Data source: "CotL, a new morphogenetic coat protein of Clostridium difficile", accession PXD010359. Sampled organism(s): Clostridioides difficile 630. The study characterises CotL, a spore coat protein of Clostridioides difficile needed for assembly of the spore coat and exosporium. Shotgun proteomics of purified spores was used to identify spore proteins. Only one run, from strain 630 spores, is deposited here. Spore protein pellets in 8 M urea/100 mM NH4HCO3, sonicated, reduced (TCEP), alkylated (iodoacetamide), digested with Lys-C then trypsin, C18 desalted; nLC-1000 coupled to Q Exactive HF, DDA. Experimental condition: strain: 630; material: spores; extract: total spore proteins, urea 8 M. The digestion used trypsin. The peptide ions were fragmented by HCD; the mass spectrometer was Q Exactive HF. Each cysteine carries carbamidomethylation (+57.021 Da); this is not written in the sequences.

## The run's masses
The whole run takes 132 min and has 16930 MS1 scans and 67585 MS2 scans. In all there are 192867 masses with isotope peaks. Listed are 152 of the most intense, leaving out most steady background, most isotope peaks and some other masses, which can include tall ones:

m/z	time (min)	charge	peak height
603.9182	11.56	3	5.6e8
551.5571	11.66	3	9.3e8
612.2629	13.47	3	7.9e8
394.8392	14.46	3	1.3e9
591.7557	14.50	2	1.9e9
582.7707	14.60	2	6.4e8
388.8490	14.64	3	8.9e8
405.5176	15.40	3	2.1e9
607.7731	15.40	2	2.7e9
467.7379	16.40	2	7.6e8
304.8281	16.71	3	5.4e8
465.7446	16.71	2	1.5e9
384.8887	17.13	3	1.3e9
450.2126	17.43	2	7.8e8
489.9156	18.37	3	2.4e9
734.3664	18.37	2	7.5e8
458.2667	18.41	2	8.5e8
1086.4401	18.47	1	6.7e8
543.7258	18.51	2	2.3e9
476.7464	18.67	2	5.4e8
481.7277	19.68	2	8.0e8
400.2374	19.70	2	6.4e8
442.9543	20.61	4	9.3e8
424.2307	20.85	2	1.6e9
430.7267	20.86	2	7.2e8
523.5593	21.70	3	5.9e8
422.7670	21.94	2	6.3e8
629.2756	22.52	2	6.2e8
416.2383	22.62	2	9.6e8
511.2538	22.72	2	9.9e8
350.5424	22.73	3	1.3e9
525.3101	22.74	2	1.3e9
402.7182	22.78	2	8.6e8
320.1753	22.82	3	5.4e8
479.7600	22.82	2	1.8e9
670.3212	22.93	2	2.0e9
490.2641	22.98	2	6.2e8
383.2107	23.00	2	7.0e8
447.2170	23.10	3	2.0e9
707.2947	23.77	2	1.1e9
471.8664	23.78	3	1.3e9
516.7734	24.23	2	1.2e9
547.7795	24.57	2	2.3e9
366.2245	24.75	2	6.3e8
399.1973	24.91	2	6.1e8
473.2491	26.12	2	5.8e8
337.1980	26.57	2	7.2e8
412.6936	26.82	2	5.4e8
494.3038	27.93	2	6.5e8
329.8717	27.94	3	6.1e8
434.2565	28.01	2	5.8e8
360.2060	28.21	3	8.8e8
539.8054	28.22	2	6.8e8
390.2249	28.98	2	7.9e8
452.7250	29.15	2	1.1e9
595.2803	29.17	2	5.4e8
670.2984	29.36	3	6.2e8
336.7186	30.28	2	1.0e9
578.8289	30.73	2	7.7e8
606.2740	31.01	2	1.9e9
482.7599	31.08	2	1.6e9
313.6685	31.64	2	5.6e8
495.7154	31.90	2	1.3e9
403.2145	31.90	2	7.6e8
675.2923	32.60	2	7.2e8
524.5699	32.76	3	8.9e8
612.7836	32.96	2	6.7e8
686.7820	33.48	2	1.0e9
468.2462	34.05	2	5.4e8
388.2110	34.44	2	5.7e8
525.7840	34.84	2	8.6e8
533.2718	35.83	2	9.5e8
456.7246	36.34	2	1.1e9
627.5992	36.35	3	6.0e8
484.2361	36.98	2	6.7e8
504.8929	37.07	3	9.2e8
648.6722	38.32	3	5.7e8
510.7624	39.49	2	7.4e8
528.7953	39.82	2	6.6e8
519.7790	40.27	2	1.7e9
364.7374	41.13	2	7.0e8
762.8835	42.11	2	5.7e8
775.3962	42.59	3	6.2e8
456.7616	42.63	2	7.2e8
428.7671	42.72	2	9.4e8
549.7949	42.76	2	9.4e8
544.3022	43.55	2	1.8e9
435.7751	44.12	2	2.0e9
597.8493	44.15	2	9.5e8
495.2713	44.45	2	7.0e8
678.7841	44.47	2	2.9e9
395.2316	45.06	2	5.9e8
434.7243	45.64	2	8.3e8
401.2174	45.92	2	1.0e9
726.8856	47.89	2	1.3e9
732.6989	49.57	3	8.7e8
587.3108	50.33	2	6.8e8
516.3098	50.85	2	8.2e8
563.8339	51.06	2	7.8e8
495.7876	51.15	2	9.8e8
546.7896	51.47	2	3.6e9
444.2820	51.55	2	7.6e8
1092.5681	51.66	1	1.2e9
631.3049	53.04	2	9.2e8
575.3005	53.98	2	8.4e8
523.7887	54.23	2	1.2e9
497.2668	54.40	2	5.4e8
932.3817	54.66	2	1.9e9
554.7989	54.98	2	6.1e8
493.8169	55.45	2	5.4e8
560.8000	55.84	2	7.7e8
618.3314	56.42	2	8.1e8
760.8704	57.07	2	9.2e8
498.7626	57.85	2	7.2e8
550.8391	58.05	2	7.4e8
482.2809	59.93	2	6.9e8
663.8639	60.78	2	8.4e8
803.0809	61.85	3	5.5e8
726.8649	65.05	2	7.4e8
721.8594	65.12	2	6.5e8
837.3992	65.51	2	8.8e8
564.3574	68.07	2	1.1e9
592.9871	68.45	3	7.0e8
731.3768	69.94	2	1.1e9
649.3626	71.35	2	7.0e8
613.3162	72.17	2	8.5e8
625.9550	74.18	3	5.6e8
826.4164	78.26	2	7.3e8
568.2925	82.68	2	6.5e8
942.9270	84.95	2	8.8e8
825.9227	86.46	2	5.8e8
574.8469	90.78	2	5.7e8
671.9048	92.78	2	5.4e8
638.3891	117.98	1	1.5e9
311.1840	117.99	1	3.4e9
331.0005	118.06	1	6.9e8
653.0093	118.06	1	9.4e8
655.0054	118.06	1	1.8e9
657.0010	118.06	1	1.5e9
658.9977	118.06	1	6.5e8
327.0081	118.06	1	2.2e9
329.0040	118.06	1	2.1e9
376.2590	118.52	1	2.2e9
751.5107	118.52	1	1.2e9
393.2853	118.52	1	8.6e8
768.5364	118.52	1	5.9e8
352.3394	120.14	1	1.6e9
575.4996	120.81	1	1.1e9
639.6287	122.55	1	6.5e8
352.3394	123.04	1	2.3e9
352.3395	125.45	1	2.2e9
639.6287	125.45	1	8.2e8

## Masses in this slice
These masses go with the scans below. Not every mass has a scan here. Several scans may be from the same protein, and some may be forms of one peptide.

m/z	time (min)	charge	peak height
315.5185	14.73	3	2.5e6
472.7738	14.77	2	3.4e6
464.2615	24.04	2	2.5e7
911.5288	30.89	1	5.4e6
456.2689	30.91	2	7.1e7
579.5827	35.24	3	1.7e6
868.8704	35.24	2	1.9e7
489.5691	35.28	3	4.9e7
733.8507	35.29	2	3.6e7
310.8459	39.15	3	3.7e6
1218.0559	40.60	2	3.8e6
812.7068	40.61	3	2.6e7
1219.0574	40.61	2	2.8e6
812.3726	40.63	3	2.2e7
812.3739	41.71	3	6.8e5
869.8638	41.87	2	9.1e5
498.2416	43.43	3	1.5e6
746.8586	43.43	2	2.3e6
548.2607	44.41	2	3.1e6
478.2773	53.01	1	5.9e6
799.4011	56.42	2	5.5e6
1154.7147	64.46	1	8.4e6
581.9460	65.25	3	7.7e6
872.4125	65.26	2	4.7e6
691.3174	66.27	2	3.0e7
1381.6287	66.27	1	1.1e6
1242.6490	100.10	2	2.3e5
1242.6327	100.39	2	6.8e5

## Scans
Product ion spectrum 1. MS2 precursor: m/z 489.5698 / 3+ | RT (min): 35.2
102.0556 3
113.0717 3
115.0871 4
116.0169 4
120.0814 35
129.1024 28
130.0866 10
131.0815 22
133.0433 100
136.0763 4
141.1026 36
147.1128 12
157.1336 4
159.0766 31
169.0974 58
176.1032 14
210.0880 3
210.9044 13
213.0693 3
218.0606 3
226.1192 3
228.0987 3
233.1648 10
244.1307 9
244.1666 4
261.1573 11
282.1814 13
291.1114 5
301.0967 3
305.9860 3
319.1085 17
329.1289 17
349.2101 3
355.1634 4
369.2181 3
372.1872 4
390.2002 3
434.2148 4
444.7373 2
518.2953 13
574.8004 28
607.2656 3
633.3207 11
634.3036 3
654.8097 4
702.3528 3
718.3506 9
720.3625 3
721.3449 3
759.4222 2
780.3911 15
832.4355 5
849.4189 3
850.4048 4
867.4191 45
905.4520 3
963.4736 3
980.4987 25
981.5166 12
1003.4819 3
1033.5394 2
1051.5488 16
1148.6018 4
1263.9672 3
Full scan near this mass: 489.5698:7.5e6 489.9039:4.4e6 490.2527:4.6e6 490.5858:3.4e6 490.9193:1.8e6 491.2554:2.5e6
Suggested sequence: TGCPALSFDKENK
Match confidence: very high, 99%
Identified fragments: imm E = 102.0556; imm F = 120.0814; y1-18 = 129.1024; y1-17 = 130.0866; y2(2+) = 131.0815; imm C(cam) = 133.0433; internal PA-28 = 141.1026; y1 = 147.1128; b2 = 159.0766; internal PA = 169.0974; internal GC = 218.0606; y2-17 = 244.1307; y2 = 261.1573; internal PAL = 282.1814; a3 = 291.1114; b3-18 = 301.0967; b3 = 319.1085; internal CPA = 329.1289; y3-18 = 372.1872; y3 = 390.2002; y7(2+) = 434.2148; y4 = 518.2953; y10(2+) = 574.8004; y5 = 633.3207; y11(2+) = 654.8097; y6 = 780.3911; y7-18 = 849.4189; y7-17 = 850.4048; y7 = 867.4191; y8-17 = 963.4736; y8 = 980.4987; y9-18 = 1033.5394; y9 = 1051.5488; y10 = 1148.6018

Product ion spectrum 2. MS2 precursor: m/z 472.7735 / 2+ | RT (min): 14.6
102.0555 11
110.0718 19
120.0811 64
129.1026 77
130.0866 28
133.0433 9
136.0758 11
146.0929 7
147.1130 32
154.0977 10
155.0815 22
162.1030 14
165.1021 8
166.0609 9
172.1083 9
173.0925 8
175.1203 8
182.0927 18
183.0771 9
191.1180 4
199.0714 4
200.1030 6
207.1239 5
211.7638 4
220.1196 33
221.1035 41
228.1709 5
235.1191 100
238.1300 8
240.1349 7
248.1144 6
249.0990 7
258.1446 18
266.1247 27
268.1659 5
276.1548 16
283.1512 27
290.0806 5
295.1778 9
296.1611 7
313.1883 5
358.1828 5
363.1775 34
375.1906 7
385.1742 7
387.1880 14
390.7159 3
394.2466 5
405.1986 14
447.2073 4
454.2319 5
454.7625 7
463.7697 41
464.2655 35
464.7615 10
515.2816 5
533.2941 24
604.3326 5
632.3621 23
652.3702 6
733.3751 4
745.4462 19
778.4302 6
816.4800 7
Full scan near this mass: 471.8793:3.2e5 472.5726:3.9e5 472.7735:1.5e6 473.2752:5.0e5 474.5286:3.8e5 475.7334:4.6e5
Suggested sequence: QAIVKEEK
Match confidence: very high, 99%
Identified fragments: imm E = 102.0555; y1-18 = 129.1026; y1-17 = 130.0866; y1 = 147.1130; a2 = 172.1083; b2-18 = 182.0927; b2-17 = 183.0771; b2 = 200.1030; y2-18 = 258.1446; y2 = 276.1548; b3-18 = 295.1778; b3-17 = 296.1611; b3 = 313.1883; y3-18 = 387.1880; b7-18(2+) = 390.7159; b4-18 = 394.2466; y3 = 405.1986; p-18(2+) = 463.7697; p-17(2+) = 464.2655; y4-18 = 515.2816; y4 = 533.2941; y5 = 632.3621; b6-17 = 652.3702; y6 = 745.4462; y7 = 816.4800

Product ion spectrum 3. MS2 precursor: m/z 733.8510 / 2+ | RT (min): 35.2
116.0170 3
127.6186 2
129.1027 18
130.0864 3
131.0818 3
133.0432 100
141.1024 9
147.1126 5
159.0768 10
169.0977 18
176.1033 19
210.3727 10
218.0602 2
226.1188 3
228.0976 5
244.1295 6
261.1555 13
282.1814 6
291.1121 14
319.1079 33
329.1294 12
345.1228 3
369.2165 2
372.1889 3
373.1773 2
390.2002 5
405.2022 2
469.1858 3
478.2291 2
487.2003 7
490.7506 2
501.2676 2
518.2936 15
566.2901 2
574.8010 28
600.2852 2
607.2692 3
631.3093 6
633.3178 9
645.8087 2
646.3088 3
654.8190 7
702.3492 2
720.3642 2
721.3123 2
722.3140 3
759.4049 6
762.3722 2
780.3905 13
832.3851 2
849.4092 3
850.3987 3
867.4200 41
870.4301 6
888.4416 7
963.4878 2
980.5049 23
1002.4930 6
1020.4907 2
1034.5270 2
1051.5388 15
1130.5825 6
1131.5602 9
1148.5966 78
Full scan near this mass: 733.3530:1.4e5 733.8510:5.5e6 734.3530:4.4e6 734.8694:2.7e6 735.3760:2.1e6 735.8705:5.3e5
The same neutral mass as scan 1, in a different charge state and at about the same time. Shared peaks include that scan's y5, y6, y7, y8, y9, y10, y10(2+) and y11(2+).
Suggested sequence: TGCPALSFDKENK
Match confidence: very high, 99%
Identified fragments: y1-18 = 129.1027; y1-17 = 130.0864; a2 = 131.0818; imm C(cam) = 133.0432; internal PA-28 = 141.1024; y1 = 147.1126; b2 = 159.0768; internal PA = 169.0977; internal GC = 218.0602; y2-17 = 244.1295; y2 = 261.1555; internal PAL = 282.1814; a3 = 291.1121; b3 = 319.1079; internal CPA = 329.1294; internal PALS = 369.2165; y3-18 = 372.1889; y3-17 = 373.1773; y3 = 390.2002; b5-18 = 469.1858; internal SFDK = 478.2291; b5 = 487.2003; y8(2+) = 490.7506; y4-17 = 501.2676; y4 = 518.2936; y10-17(2+) = 566.2901; y10(2+) = 574.8010; b6 = 600.2852; internal PALSFD = 631.3093; y5 = 633.3178; y11-18(2+) = 645.8087; y11-17(2+) = 646.3088; y11(2+) = 654.8190; y6-18 = 762.3722; y6 = 780.3905; y7-18 = 849.4092; y7-17 = 850.3987; y7 = 867.4200; y8-17 = 963.4878; y8 = 980.5049; y9-17 = 1034.5270; y9 = 1051.5388; y10-18 = 1130.5825; y10-17 = 1131.5602; y10 = 1148.5966

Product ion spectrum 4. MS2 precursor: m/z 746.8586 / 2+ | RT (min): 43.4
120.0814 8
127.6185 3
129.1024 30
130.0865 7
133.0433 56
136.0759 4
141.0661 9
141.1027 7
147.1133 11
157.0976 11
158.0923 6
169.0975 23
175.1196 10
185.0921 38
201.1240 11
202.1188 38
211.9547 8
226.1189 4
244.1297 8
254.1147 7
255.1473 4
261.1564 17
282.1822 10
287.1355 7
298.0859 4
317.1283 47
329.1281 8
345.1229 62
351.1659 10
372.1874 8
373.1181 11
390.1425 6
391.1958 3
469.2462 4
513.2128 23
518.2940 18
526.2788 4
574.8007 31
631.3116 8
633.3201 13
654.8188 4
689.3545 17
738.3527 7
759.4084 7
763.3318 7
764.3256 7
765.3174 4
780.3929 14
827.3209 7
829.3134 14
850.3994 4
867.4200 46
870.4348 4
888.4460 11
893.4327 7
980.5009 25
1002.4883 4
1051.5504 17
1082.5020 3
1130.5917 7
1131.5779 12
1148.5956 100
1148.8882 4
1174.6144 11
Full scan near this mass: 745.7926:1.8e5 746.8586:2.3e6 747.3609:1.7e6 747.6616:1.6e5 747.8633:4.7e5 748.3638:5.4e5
Relative to scan 1, the neutral mass is about 26.02 Da heavier. Shared peaks include that scan's y5, y6, y7, y8, y9, y10, y10(2+) and y11(2+). Moved by the same mass: scan 1's b2 to 185.0921, b3 to 345.1229.
Suggested sequence: [Delta:H(2)C(2)]-TGCPALSFDKENK
Match confidence: high, 90%
Identified fragments: imm F = 120.0814; y1-18 = 129.1024; y1-17 = 130.0865; imm C(cam) = 133.0433; internal PA-28 = 141.1027; y1 = 147.1133; a2 = 157.0976; internal PA = 169.0975; b2 = 185.0921; internal LS = 201.1240; y2-17 = 244.1297; y2 = 261.1564; internal PAL = 282.1822; a3 = 317.1283; internal CPA = 329.1281; b3 = 345.1229; y3-18 = 372.1874; internal FDK = 391.1958; b5 = 513.2128; y4 = 518.2940; y9(2+) = 526.2788; y10(2+) = 574.8007; internal PALSFD = 631.3116; y5 = 633.3201; y11(2+) = 654.8188; p-17(2+) = 738.3527; y6 = 780.3929; y7-17 = 850.3994; y7 = 867.4200; y8 = 980.5009; y9 = 1051.5504; y10-18 = 1130.5917; y10-17 = 1131.5779; y10 = 1148.5956

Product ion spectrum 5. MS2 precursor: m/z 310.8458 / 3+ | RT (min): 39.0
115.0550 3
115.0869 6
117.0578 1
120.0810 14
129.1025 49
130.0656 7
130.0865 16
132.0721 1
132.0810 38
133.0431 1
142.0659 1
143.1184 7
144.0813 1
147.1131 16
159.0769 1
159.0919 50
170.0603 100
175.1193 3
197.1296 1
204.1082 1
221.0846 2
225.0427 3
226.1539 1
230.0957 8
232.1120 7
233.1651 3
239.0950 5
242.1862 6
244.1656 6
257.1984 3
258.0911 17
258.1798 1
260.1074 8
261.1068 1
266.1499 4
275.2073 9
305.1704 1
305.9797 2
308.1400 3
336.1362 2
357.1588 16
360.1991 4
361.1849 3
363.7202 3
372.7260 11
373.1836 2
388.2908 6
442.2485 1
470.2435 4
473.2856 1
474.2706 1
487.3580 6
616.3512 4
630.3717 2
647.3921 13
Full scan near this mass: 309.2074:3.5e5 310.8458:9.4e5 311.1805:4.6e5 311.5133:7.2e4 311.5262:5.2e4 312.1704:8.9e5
Suggested sequence: WPCVLKK
Match confidence: very high, 99%
Identified fragments: y1-18 = 129.1025; y1-17 = 130.0865; imm C(cam) = 133.0431; y1 = 147.1131; imm W = 159.0919; y2-18 = 257.1984; y2-17 = 258.1798; y2 = 275.2073; p-17(3+) = 305.1704; internal PCV = 357.1588; y6(2+) = 372.7260; y3 = 388.2908; internal PCVL = 470.2435; y4 = 487.3580; y5-17 = 630.3717; y5 = 647.3921

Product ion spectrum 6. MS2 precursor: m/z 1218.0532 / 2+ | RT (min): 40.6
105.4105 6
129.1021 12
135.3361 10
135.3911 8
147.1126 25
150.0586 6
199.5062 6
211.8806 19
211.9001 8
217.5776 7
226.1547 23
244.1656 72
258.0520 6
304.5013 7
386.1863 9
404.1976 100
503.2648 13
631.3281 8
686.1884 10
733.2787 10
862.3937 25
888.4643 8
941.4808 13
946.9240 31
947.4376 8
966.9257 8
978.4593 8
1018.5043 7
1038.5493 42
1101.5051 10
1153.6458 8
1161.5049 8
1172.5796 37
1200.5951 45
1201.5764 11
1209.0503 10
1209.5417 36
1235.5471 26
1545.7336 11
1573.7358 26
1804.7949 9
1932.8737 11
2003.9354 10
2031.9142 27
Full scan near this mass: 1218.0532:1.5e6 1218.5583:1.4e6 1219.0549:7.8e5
Suggested sequence: LSNIDRNQCVGCGVCAQVCPK
Match confidence: very high, 99%
Identified fragments: y1-18 = 129.1021; y1 = 147.1126; y2-18 = 226.1547; y2 = 244.1656; y3-18 = 386.1863; y3 = 404.1976; y4 = 503.2648; y5 = 631.3281; y7 = 862.3937; b8 = 941.4808; y16(2+) = 946.9240; b17(2+) = 966.9257; b9 = 1101.5051; y20(2+) = 1161.5049; b10 = 1200.5951; p-18(2+) = 1209.0503; p-17(2+) = 1209.5417; y11 = 1235.5471; a14 = 1545.7336; b14 = 1573.7358; b16 = 1804.7949; b17 = 1932.8737; a18 = 2003.9354; b18 = 2031.9142

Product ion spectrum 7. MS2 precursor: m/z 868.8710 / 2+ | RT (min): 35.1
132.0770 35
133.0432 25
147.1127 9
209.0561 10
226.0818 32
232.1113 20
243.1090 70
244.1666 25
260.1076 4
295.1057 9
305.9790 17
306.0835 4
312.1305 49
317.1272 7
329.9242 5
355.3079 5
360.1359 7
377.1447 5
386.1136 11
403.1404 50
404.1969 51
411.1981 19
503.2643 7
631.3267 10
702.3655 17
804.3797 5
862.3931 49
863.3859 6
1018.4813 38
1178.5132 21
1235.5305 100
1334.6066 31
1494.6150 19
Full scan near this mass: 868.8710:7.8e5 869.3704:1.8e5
Compared with scan 6, this peptide measures about 698.36 Da lighter. Recurring here: that scan's y1, y2, y3, y4, y5, y7 and y11. Moved by the same mass: scan 6's b8 to 243.1090 (b2 here), b9 to 403.1404 (b3 here).
Suggested sequence: NQCVGCGVCAQVCPK
Match confidence: very high, 99%
Identified fragments: imm C(cam) = 133.0432; y1 = 147.1127; b2-17 = 226.0818; internal CV-28 = 232.1113; b2 = 243.1090; y2 = 244.1666; internal CV = 260.1076; internal CVG = 317.1272; internal CAQ = 360.1359; b3-17 = 386.1136; b3 = 403.1404; y3 = 404.1969; y4 = 503.2643; y5 = 631.3267; y6 = 702.3655; y7 = 862.3931; y9 = 1018.4813; y10 = 1178.5132; y11 = 1235.5305; y12 = 1334.6066; y13 = 1494.6150

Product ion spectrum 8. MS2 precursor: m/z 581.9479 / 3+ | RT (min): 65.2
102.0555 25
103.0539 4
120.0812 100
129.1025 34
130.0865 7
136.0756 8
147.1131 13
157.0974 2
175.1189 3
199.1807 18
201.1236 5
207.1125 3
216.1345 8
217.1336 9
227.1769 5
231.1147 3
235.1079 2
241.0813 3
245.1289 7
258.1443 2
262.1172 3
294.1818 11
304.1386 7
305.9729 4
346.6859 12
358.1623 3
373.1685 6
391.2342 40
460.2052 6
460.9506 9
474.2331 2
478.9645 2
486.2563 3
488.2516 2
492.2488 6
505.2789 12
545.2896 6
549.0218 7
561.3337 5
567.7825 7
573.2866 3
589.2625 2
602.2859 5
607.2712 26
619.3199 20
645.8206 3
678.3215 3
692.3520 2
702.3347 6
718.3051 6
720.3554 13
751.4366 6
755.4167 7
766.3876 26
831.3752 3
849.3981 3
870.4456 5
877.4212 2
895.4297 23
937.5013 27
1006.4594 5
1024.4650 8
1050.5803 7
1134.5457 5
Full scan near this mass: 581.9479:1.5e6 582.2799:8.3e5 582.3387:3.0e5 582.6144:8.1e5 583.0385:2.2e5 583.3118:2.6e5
Suggested sequence: FSKEDIEEFNNPFK
Match confidence: very high, 99%
Identified fragments: imm E = 102.0555; imm F = 120.0812; y1-18 = 129.1025; y1-17 = 130.0865; y1 = 147.1131; a2 = 207.1125; internal SK = 216.1345; internal PF-28 = 217.1336; b2 = 235.1079; internal PF = 245.1289; internal KE = 258.1443; internal FN = 262.1172; y2 = 294.1818; b5(2+) = 304.1386; internal EDI = 358.1623; internal KED = 373.1685; y3 = 391.2342; internal SKED = 460.2052; b4-18 = 474.2331; internal KEDI = 486.2563; y4-17 = 488.2516; b4 = 492.2488; y4 = 505.2789; b5-18 = 589.2625; b5 = 607.2712; y5 = 619.3199; b6 = 720.3554; y6 = 766.3876; b7 = 849.3981; y7-18 = 877.4212; y7 = 895.4297; y8-18 = 1006.4594; y8 = 1024.4650

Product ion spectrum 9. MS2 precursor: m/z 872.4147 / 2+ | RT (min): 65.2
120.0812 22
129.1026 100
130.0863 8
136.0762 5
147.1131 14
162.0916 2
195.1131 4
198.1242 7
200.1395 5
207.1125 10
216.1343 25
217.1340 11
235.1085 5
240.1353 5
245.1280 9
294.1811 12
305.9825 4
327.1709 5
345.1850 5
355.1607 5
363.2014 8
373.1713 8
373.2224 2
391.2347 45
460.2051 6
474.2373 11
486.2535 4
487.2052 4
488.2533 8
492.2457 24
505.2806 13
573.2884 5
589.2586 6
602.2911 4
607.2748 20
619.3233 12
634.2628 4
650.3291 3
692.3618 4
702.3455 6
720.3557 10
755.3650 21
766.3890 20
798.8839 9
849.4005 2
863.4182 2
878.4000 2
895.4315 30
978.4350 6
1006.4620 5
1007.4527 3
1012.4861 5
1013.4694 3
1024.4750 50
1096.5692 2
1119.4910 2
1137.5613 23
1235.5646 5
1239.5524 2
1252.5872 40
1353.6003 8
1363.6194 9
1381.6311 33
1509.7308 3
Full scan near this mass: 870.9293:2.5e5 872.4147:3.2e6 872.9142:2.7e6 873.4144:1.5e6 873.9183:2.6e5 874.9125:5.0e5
The same neutral mass as scan 8, at another charge and at about the same time. The peaks in common include that scan's y1, y2, y3, y4, y5, y6, y7 and y8.
Suggested sequence: FSKEDIEEFNNPFK
Match confidence: very high, 99%
Identified fragments: imm F = 120.0812; y1-18 = 129.1026; y1-17 = 130.0863; y1 = 147.1131; internal SK-18 = 198.1242; a2 = 207.1125; internal SK = 216.1343; internal PF-28 = 217.1340; b2 = 235.1085; internal PF = 245.1280; y2 = 294.1811; internal KED-18 = 355.1607; b3 = 363.2014; internal KED = 373.1713; y3-18 = 373.2224; y3 = 391.2347; internal SKED = 460.2051; b4-18 = 474.2373; internal KEDI = 486.2535; internal EDIE = 487.2052; y4-17 = 488.2533; b4 = 492.2457; y4 = 505.2806; b5-18 = 589.2586; y5-17 = 602.2911; b5 = 607.2748; y5 = 619.3233; a6 = 692.3618; b6-18 = 702.3455; b6 = 720.3557; y12(2+) = 755.3650; y6 = 766.3890; y13(2+) = 798.8839; b7 = 849.4005; p-18(2+) = 863.4182; y7-17 = 878.4000; y7 = 895.4315; b8 = 978.4350; y8-18 = 1006.4620; y8-17 = 1007.4527; y8 = 1024.4750; y9 = 1137.5613; y10-17 = 1235.5646; b10 = 1239.5524; y10 = 1252.5872; b11 = 1353.6003; y11-18 = 1363.6194; y11 = 1381.6311; y12 = 1509.7308

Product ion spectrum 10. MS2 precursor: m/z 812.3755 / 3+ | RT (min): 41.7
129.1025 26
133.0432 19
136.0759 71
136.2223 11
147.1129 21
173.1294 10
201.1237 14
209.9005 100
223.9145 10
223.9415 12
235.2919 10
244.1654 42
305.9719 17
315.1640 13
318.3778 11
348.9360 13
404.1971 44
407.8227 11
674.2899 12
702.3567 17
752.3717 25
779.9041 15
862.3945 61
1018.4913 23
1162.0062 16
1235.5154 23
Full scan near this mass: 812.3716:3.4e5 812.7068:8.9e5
The same neutral mass as scan 6, at another charge. Recurring here: scan 6's y1, y2, y3 and y7.
Suggested sequence: LSNIDRNQCVGCGVCAQVCPK
Match confidence: high, 90%
Identified fragments: y1-18 = 129.1025; imm C(cam) = 133.0432; y1 = 147.1129; a2 = 173.1294; b2 = 201.1237; y2 = 244.1654; b3 = 315.1640; y3 = 404.1971; y6 = 702.3567; y7 = 862.3945; y9 = 1018.4913; y11 = 1235.5154

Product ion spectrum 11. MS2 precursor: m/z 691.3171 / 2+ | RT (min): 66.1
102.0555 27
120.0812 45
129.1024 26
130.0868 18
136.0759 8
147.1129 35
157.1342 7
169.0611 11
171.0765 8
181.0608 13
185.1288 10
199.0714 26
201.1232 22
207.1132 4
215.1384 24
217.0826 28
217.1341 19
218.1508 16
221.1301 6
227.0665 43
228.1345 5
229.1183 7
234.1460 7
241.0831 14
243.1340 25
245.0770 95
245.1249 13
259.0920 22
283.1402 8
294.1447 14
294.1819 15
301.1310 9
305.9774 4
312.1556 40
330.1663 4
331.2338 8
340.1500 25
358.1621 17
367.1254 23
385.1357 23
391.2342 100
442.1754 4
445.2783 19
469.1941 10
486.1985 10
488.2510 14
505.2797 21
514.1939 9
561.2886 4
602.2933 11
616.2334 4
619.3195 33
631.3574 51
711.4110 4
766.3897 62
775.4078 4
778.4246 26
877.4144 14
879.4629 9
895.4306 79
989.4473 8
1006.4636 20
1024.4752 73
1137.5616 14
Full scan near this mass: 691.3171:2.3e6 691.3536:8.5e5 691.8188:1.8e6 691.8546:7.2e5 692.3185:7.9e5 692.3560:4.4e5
Relative to scan 9, this peptide measures about 362.20 Da lighter. Recurring here: that scan's y2, y3, y4, y5, y6, y7, y8 and y9. Moved by the same mass: scan 9's b5 to 245.0770 (b2 here), b6 to 358.1621 (b3 here).
Suggested sequence: EDIEEFNNPFK
Match confidence: very high, 99%
Identified fragments: a1 = 102.0555; imm F = 120.0812; y1-18 = 129.1024; y1-17 = 130.0868; y1 = 147.1129; internal DI-28 = 201.1232; internal IE-28 = 215.1384; a2 = 217.0826; b2-18 = 227.0665; internal DI = 229.1183; internal EE-18 = 241.0831; internal IE = 243.1340; b2 = 245.0770; internal EE = 259.0920; y2 = 294.1819; a3 = 330.1663; b3-18 = 340.1500; b3 = 358.1621; y3 = 391.2342; b4-18 = 469.1941; y4-17 = 488.2510; y4 = 505.2797; y5-17 = 602.2933; y5 = 619.3195; y6 = 766.3897; y7-18 = 877.4144; y7 = 895.4306; y8-18 = 1006.4636; y8 = 1024.4752; y9 = 1137.5616

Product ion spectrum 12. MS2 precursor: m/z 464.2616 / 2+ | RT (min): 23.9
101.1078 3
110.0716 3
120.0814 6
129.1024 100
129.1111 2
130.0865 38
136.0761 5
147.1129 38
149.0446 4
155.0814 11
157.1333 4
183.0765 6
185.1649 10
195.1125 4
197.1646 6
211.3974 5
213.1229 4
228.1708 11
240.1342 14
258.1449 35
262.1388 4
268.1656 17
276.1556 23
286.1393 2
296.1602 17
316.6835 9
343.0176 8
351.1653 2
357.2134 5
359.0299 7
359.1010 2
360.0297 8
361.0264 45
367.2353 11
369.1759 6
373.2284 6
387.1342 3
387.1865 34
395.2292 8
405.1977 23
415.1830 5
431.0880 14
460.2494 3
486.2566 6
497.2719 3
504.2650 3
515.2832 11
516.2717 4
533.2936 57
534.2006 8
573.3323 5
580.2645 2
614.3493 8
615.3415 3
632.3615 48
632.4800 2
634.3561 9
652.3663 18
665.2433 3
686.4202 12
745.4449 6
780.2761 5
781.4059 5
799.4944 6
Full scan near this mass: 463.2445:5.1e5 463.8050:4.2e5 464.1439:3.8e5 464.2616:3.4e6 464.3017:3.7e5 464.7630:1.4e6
Relative to scan 2, this peptide measures about 17.02 Da lighter. Recurring here: scan 2's y1, y2, y3, y4, y5 and y6. Shifted by that mass: scan 2's b2 to 183.0765, b3 to 296.1602.
Suggested sequence: [Gln->pyro-Glu]-QAIVKEEK
Match confidence: very high, 99%
Identified fragments: imm K = 101.1078; y1-18 = 129.1024; y1-17 = 130.0865; y1 = 147.1129; a2 = 155.0814; b2 = 183.0765; internal VK = 228.1708; y2-18 = 258.1449; a3 = 268.1656; y2 = 276.1556; b3 = 296.1602; y5(2+) = 316.6835; internal VKE = 357.2134; a4 = 367.2353; y6(2+) = 373.2284; y3-18 = 387.1865; b4 = 395.2292; y3 = 405.1977; internal VKEE = 486.2566; y4-18 = 515.2832; y4-17 = 516.2717; y4 = 533.2936; y5-18 = 614.3493; y5 = 632.3615; b6-18 = 634.3561; b6 = 652.3663; y6 = 745.4449; b7 = 781.4059

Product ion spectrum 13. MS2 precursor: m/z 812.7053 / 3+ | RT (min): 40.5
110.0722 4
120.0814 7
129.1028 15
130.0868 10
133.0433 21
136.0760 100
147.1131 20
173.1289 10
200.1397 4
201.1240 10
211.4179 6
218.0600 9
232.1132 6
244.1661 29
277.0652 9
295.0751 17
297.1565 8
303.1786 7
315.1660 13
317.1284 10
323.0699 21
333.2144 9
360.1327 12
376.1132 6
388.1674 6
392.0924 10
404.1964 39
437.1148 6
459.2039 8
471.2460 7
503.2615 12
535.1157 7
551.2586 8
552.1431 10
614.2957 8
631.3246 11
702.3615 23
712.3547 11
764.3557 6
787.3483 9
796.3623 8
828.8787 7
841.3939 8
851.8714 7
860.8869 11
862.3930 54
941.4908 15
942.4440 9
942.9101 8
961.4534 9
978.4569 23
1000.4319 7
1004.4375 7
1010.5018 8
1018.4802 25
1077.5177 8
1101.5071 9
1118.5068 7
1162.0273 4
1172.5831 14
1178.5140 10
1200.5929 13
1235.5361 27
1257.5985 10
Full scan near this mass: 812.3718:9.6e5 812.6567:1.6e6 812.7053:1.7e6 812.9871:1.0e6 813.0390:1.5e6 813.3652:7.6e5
Suggested sequence: LSNIDRNQCVGCGVCAQVCPK picked at isotope +1
Match confidence: very high, 99%
Identified fragments: y1-18 = 129.1028; y1-17 = 130.0868; imm C(cam) = 133.0433; y1 = 147.1131; a2 = 173.1289; b2 = 201.1240; internal GC = 218.0600; y2 = 244.1661; b3-18 = 297.1565; b3 = 315.1660; internal CVG = 317.1284; internal CAQ = 360.1327; internal QCV = 388.1674; y3 = 404.1964; internal VCAQ = 459.2039; b8(2+) = 471.2460; y4 = 503.2615; b9(2+) = 551.2586; y5-17 = 614.2957; y5 = 631.3246; y6 = 702.3615; y7 = 862.3930; b8 = 941.4908; y8 = 961.4534; y17(2+) = 1004.4375; y9 = 1018.4802; b9 = 1101.5071; a10 = 1172.5831; y10 = 1178.5140; b10 = 1200.5929; y11 = 1235.5361; b11 = 1257.5985

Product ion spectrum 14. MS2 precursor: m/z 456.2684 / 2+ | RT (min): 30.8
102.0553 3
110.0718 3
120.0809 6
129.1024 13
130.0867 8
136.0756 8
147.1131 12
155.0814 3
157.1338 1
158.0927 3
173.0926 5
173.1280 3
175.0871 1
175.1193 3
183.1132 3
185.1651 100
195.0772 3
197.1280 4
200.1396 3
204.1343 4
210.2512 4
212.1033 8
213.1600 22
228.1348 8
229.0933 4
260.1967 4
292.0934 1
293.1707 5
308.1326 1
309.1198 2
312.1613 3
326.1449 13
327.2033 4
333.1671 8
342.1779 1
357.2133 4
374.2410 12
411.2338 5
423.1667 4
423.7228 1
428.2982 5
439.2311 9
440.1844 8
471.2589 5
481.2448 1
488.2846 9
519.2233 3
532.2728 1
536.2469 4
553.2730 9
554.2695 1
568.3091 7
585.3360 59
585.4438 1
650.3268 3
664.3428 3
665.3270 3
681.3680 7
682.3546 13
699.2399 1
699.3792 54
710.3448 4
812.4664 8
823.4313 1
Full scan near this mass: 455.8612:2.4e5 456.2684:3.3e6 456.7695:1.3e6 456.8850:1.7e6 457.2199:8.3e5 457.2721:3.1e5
Suggested sequence: VINPNNLK
Match confidence: very high, 99%
Identified fragments: y1-18 = 129.1024; y1-17 = 130.0867; y1 = 147.1131; a2 = 185.1651; internal IN-28 = 200.1396; internal NP = 212.1033; b2 = 213.1600; internal IN = 228.1348; internal NN = 229.0933; y2 = 260.1967; y5(2+) = 293.1707; internal NPN = 326.1449; b3 = 327.2033; internal NNL = 342.1779; y3-17 = 357.2133; y3 = 374.2410; internal INPN = 439.2311; y4-17 = 471.2589; y4 = 488.2846; y5-17 = 568.3091; y5 = 585.3360; y6-17 = 682.3546; y6 = 699.3792; y7 = 812.4664

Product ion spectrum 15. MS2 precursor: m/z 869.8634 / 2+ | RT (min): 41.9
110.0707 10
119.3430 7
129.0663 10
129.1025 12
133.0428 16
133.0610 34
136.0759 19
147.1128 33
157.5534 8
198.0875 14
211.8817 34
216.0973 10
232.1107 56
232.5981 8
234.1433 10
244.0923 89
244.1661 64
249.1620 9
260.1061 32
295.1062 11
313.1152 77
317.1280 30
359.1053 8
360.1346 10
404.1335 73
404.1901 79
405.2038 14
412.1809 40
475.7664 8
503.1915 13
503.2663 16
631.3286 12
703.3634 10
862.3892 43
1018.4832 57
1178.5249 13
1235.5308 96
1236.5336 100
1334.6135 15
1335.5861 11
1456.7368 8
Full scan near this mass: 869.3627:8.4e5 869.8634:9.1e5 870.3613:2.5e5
Suggested sequence: N[Deamidated]QCVGCGVCAQVCPK picked at isotope +1
Match confidence: moderate, 75%
Close rivals: NQ[Deamidated]CVGCGVCAQVCPK picked at isotope +1 - very low, 15%
Identified fragments for the leading candidate: y1-18 = 129.1025; imm C(cam) = 133.0428; y1 = 147.1128; a2 = 216.0973; internal CV-28 = 232.1107; b2 = 244.0923; y2 = 244.1661; internal CV = 260.1061; internal CVG = 317.1280; internal CAQ = 360.1346; y3 = 404.1901; b4 = 503.1915; y4 = 503.2663; y5 = 631.3286; y7 = 862.3892; y9 = 1018.4832; y10 = 1178.5249; y11 = 1235.5308; y11 isotope = 1236.5336; y12 = 1334.6135

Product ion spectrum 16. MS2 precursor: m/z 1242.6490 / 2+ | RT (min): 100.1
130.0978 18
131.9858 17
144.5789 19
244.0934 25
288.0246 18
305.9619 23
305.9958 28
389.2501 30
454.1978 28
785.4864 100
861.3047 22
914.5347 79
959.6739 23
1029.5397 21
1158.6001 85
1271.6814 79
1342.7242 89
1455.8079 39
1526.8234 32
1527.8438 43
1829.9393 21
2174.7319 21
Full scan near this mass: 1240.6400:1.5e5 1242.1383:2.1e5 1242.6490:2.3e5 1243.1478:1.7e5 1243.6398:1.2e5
Suggested sequence: EVNEALDWALAIEDEPSVIITR picked at isotope +1
Match confidence: high, 90%
Identified fragments: internal NE = 244.0934; y3 = 389.2501; b4-18 = 454.1978; y7 = 785.4864; y8 = 914.5347; y9 = 1029.5397; y10 = 1158.6001; y11 = 1271.6814; y12 = 1342.7242; y13 = 1455.8079; y14 = 1526.8234

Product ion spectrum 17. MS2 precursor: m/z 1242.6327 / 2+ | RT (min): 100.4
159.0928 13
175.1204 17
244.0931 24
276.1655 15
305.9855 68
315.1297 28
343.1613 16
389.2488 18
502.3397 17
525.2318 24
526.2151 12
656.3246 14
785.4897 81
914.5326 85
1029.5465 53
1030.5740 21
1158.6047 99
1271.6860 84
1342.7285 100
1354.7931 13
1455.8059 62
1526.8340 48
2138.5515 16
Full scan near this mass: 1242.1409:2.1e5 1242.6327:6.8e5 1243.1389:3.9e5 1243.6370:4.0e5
Suggested sequence: EVNEALDWALAIEDEPSVIITR picked at isotope +1
Match confidence: very high, 99%
Identified fragments: imm W = 159.0928; y1 = 175.1204; internal NE = 244.0931; y2 = 276.1655; internal NEA = 315.1297; b3 = 343.1613; y3 = 389.2488; y4 = 502.3397; b5-18 = 525.2318; b5-17 = 526.2151; b6 = 656.3246; y7 = 785.4897; y8 = 914.5326; y9 = 1029.5465; y10 = 1158.6047; y11 = 1271.6860; y12 = 1342.7285; y13 = 1455.8059; y14 = 1526.8340

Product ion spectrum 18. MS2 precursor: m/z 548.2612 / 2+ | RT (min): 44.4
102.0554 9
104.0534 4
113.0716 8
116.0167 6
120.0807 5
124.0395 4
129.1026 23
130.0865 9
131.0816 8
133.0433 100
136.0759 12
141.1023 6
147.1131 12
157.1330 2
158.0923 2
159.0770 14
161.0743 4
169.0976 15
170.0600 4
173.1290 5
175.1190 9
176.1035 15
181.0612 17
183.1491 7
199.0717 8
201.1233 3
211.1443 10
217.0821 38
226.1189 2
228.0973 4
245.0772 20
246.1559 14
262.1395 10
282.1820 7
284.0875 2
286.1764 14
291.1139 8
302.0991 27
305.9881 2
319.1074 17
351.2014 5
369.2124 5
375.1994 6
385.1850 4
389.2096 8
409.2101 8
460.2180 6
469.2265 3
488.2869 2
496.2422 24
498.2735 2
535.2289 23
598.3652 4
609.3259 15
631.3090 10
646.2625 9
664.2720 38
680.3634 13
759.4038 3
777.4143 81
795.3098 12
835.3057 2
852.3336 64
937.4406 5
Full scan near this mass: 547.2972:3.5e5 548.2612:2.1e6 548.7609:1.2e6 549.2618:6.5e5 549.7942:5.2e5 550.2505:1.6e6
Against scan 3, this peptide measures about 371.18 Da lighter. The peaks in common include scan 3's b2, b3 and y1. Shifted by that mass: scan 3's y5 to 262.1395 (y2 here), y6 to 409.2101 (y3 here), y7 to 496.2422 (y4 here), y8 to 609.3259 (y5 here), y9 to 680.3634 (y6 here).
Suggested sequence: TGCPALSFDK
Match confidence: very high, 99%
Identified fragments: imm F = 120.0807; y1-18 = 129.1026; y1-17 = 130.0865; a2 = 131.0816; imm C(cam) = 133.0433; y1 = 147.1131; b2 = 159.0770; y2 = 262.1395; internal PAL = 282.1820; a3 = 291.1139; b3 = 319.1074; internal PALS = 369.2124; y7(2+) = 389.2096; y3 = 409.2101; y8-18(2+) = 460.2180; y8(2+) = 469.2265; y4 = 496.2422; y5 = 609.3259; internal PALSFD = 631.3090; y6 = 680.3634; y7-18 = 759.4038; y7 = 777.4143; y8 = 937.4406

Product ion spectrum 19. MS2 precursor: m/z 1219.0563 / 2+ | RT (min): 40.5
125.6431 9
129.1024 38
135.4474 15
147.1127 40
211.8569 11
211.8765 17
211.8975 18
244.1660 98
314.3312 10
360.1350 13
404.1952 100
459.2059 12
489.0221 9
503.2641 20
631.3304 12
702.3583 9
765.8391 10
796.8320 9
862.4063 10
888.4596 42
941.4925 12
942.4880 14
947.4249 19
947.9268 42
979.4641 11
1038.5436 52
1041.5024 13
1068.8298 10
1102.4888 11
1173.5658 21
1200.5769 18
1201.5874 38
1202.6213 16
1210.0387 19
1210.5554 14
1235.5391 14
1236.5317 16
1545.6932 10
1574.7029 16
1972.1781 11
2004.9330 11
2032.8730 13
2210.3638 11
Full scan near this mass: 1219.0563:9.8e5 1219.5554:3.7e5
Suggested sequence: LSNIDRNQCVGCGVCAQVCPK picked at isotope +2
Match confidence: low, 55%
Close rivals: LSNIDRN[Deamidated]QCVGCGVCAQVCPK picked at isotope +1 - very low, 25%; LSNIDRNQ[Deamidated]CVGCGVCAQVCPK picked at isotope +1 - very low, 5%
The extra dalton could be deamidation or an isotope peak.
Identified fragments for the leading candidate: y1-18 = 129.1024; y1 = 147.1127; y2 = 244.1660; internal CAQ = 360.1350; y3 = 404.1952; internal VCAQ = 459.2059; y4 = 503.2641; y5 = 631.3304; y6 = 702.3583; y7 = 862.4063; b8 = 941.4925; b8 isotope = 942.4880; b10 = 1200.5769; b10 isotope = 1201.5874; y11 = 1235.5391; y11 isotope = 1236.5317

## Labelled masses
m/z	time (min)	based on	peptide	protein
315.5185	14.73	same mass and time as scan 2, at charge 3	QAIVKEEK	iorA
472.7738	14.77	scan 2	QAIVKEEK	iorA
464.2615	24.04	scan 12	[Gln->pyro-Glu]-QAIVKEEK	iorA
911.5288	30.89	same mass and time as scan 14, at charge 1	VINPNNLK	iorA
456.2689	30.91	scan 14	VINPNNLK	iorA
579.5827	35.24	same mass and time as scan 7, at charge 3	NQCVGCGVCAQVCPK	iorA
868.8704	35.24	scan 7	NQCVGCGVCAQVCPK	iorA
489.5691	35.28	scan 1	TGCPALSFDKENK	iorA
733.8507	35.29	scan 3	TGCPALSFDKENK	iorA
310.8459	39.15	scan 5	WPCVLKK	iorA
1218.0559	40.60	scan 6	LSNIDRNQCVGCGVCAQVCPK	iorA
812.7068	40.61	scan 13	LSNIDRNQCVGCGVCAQVCPK picked at isotope +1	iorA
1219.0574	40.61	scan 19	LSNIDRNQCVGCGVCAQVCPK picked at isotope +2 (uncertain)	iorA
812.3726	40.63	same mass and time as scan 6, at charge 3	LSNIDRNQCVGCGVCAQVCPK	iorA
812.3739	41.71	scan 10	LSNIDRNQCVGCGVCAQVCPK	iorA
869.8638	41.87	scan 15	N[Deamidated]QCVGCGVCAQVCPK picked at isotope +1 (uncertain)	iorA
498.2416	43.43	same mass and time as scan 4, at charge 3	[Delta:H(2)C(2)]-TGCPALSFDKENK	iorA
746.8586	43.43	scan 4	[Delta:H(2)C(2)]-TGCPALSFDKENK	iorA
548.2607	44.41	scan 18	TGCPALSFDK	iorA
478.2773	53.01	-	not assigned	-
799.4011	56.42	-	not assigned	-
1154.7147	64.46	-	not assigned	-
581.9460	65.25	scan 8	FSKEDIEEFNNPFK	iorA
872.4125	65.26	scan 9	FSKEDIEEFNNPFK	iorA
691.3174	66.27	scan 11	EDIEEFNNPFK	iorA
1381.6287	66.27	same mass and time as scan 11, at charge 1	EDIEEFNNPFK	iorA
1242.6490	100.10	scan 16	EVNEALDWALAIEDEPSVIITR picked at isotope +1	iorA
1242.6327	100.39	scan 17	EVNEALDWALAIEDEPSVIITR picked at isotope +1	iorA

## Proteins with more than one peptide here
- Scans 1, 2, 3, 4, 5, 6, 7, 8, 9, 10, 11, 12, 13, 14, 15, 16, 17, 18 and 19: 10 peptides of Indolepyruvate oxidoreductase subunit IorA (iorA, Q181W5). These scans cover residues 485-535 and 554-595 of its 595 residues.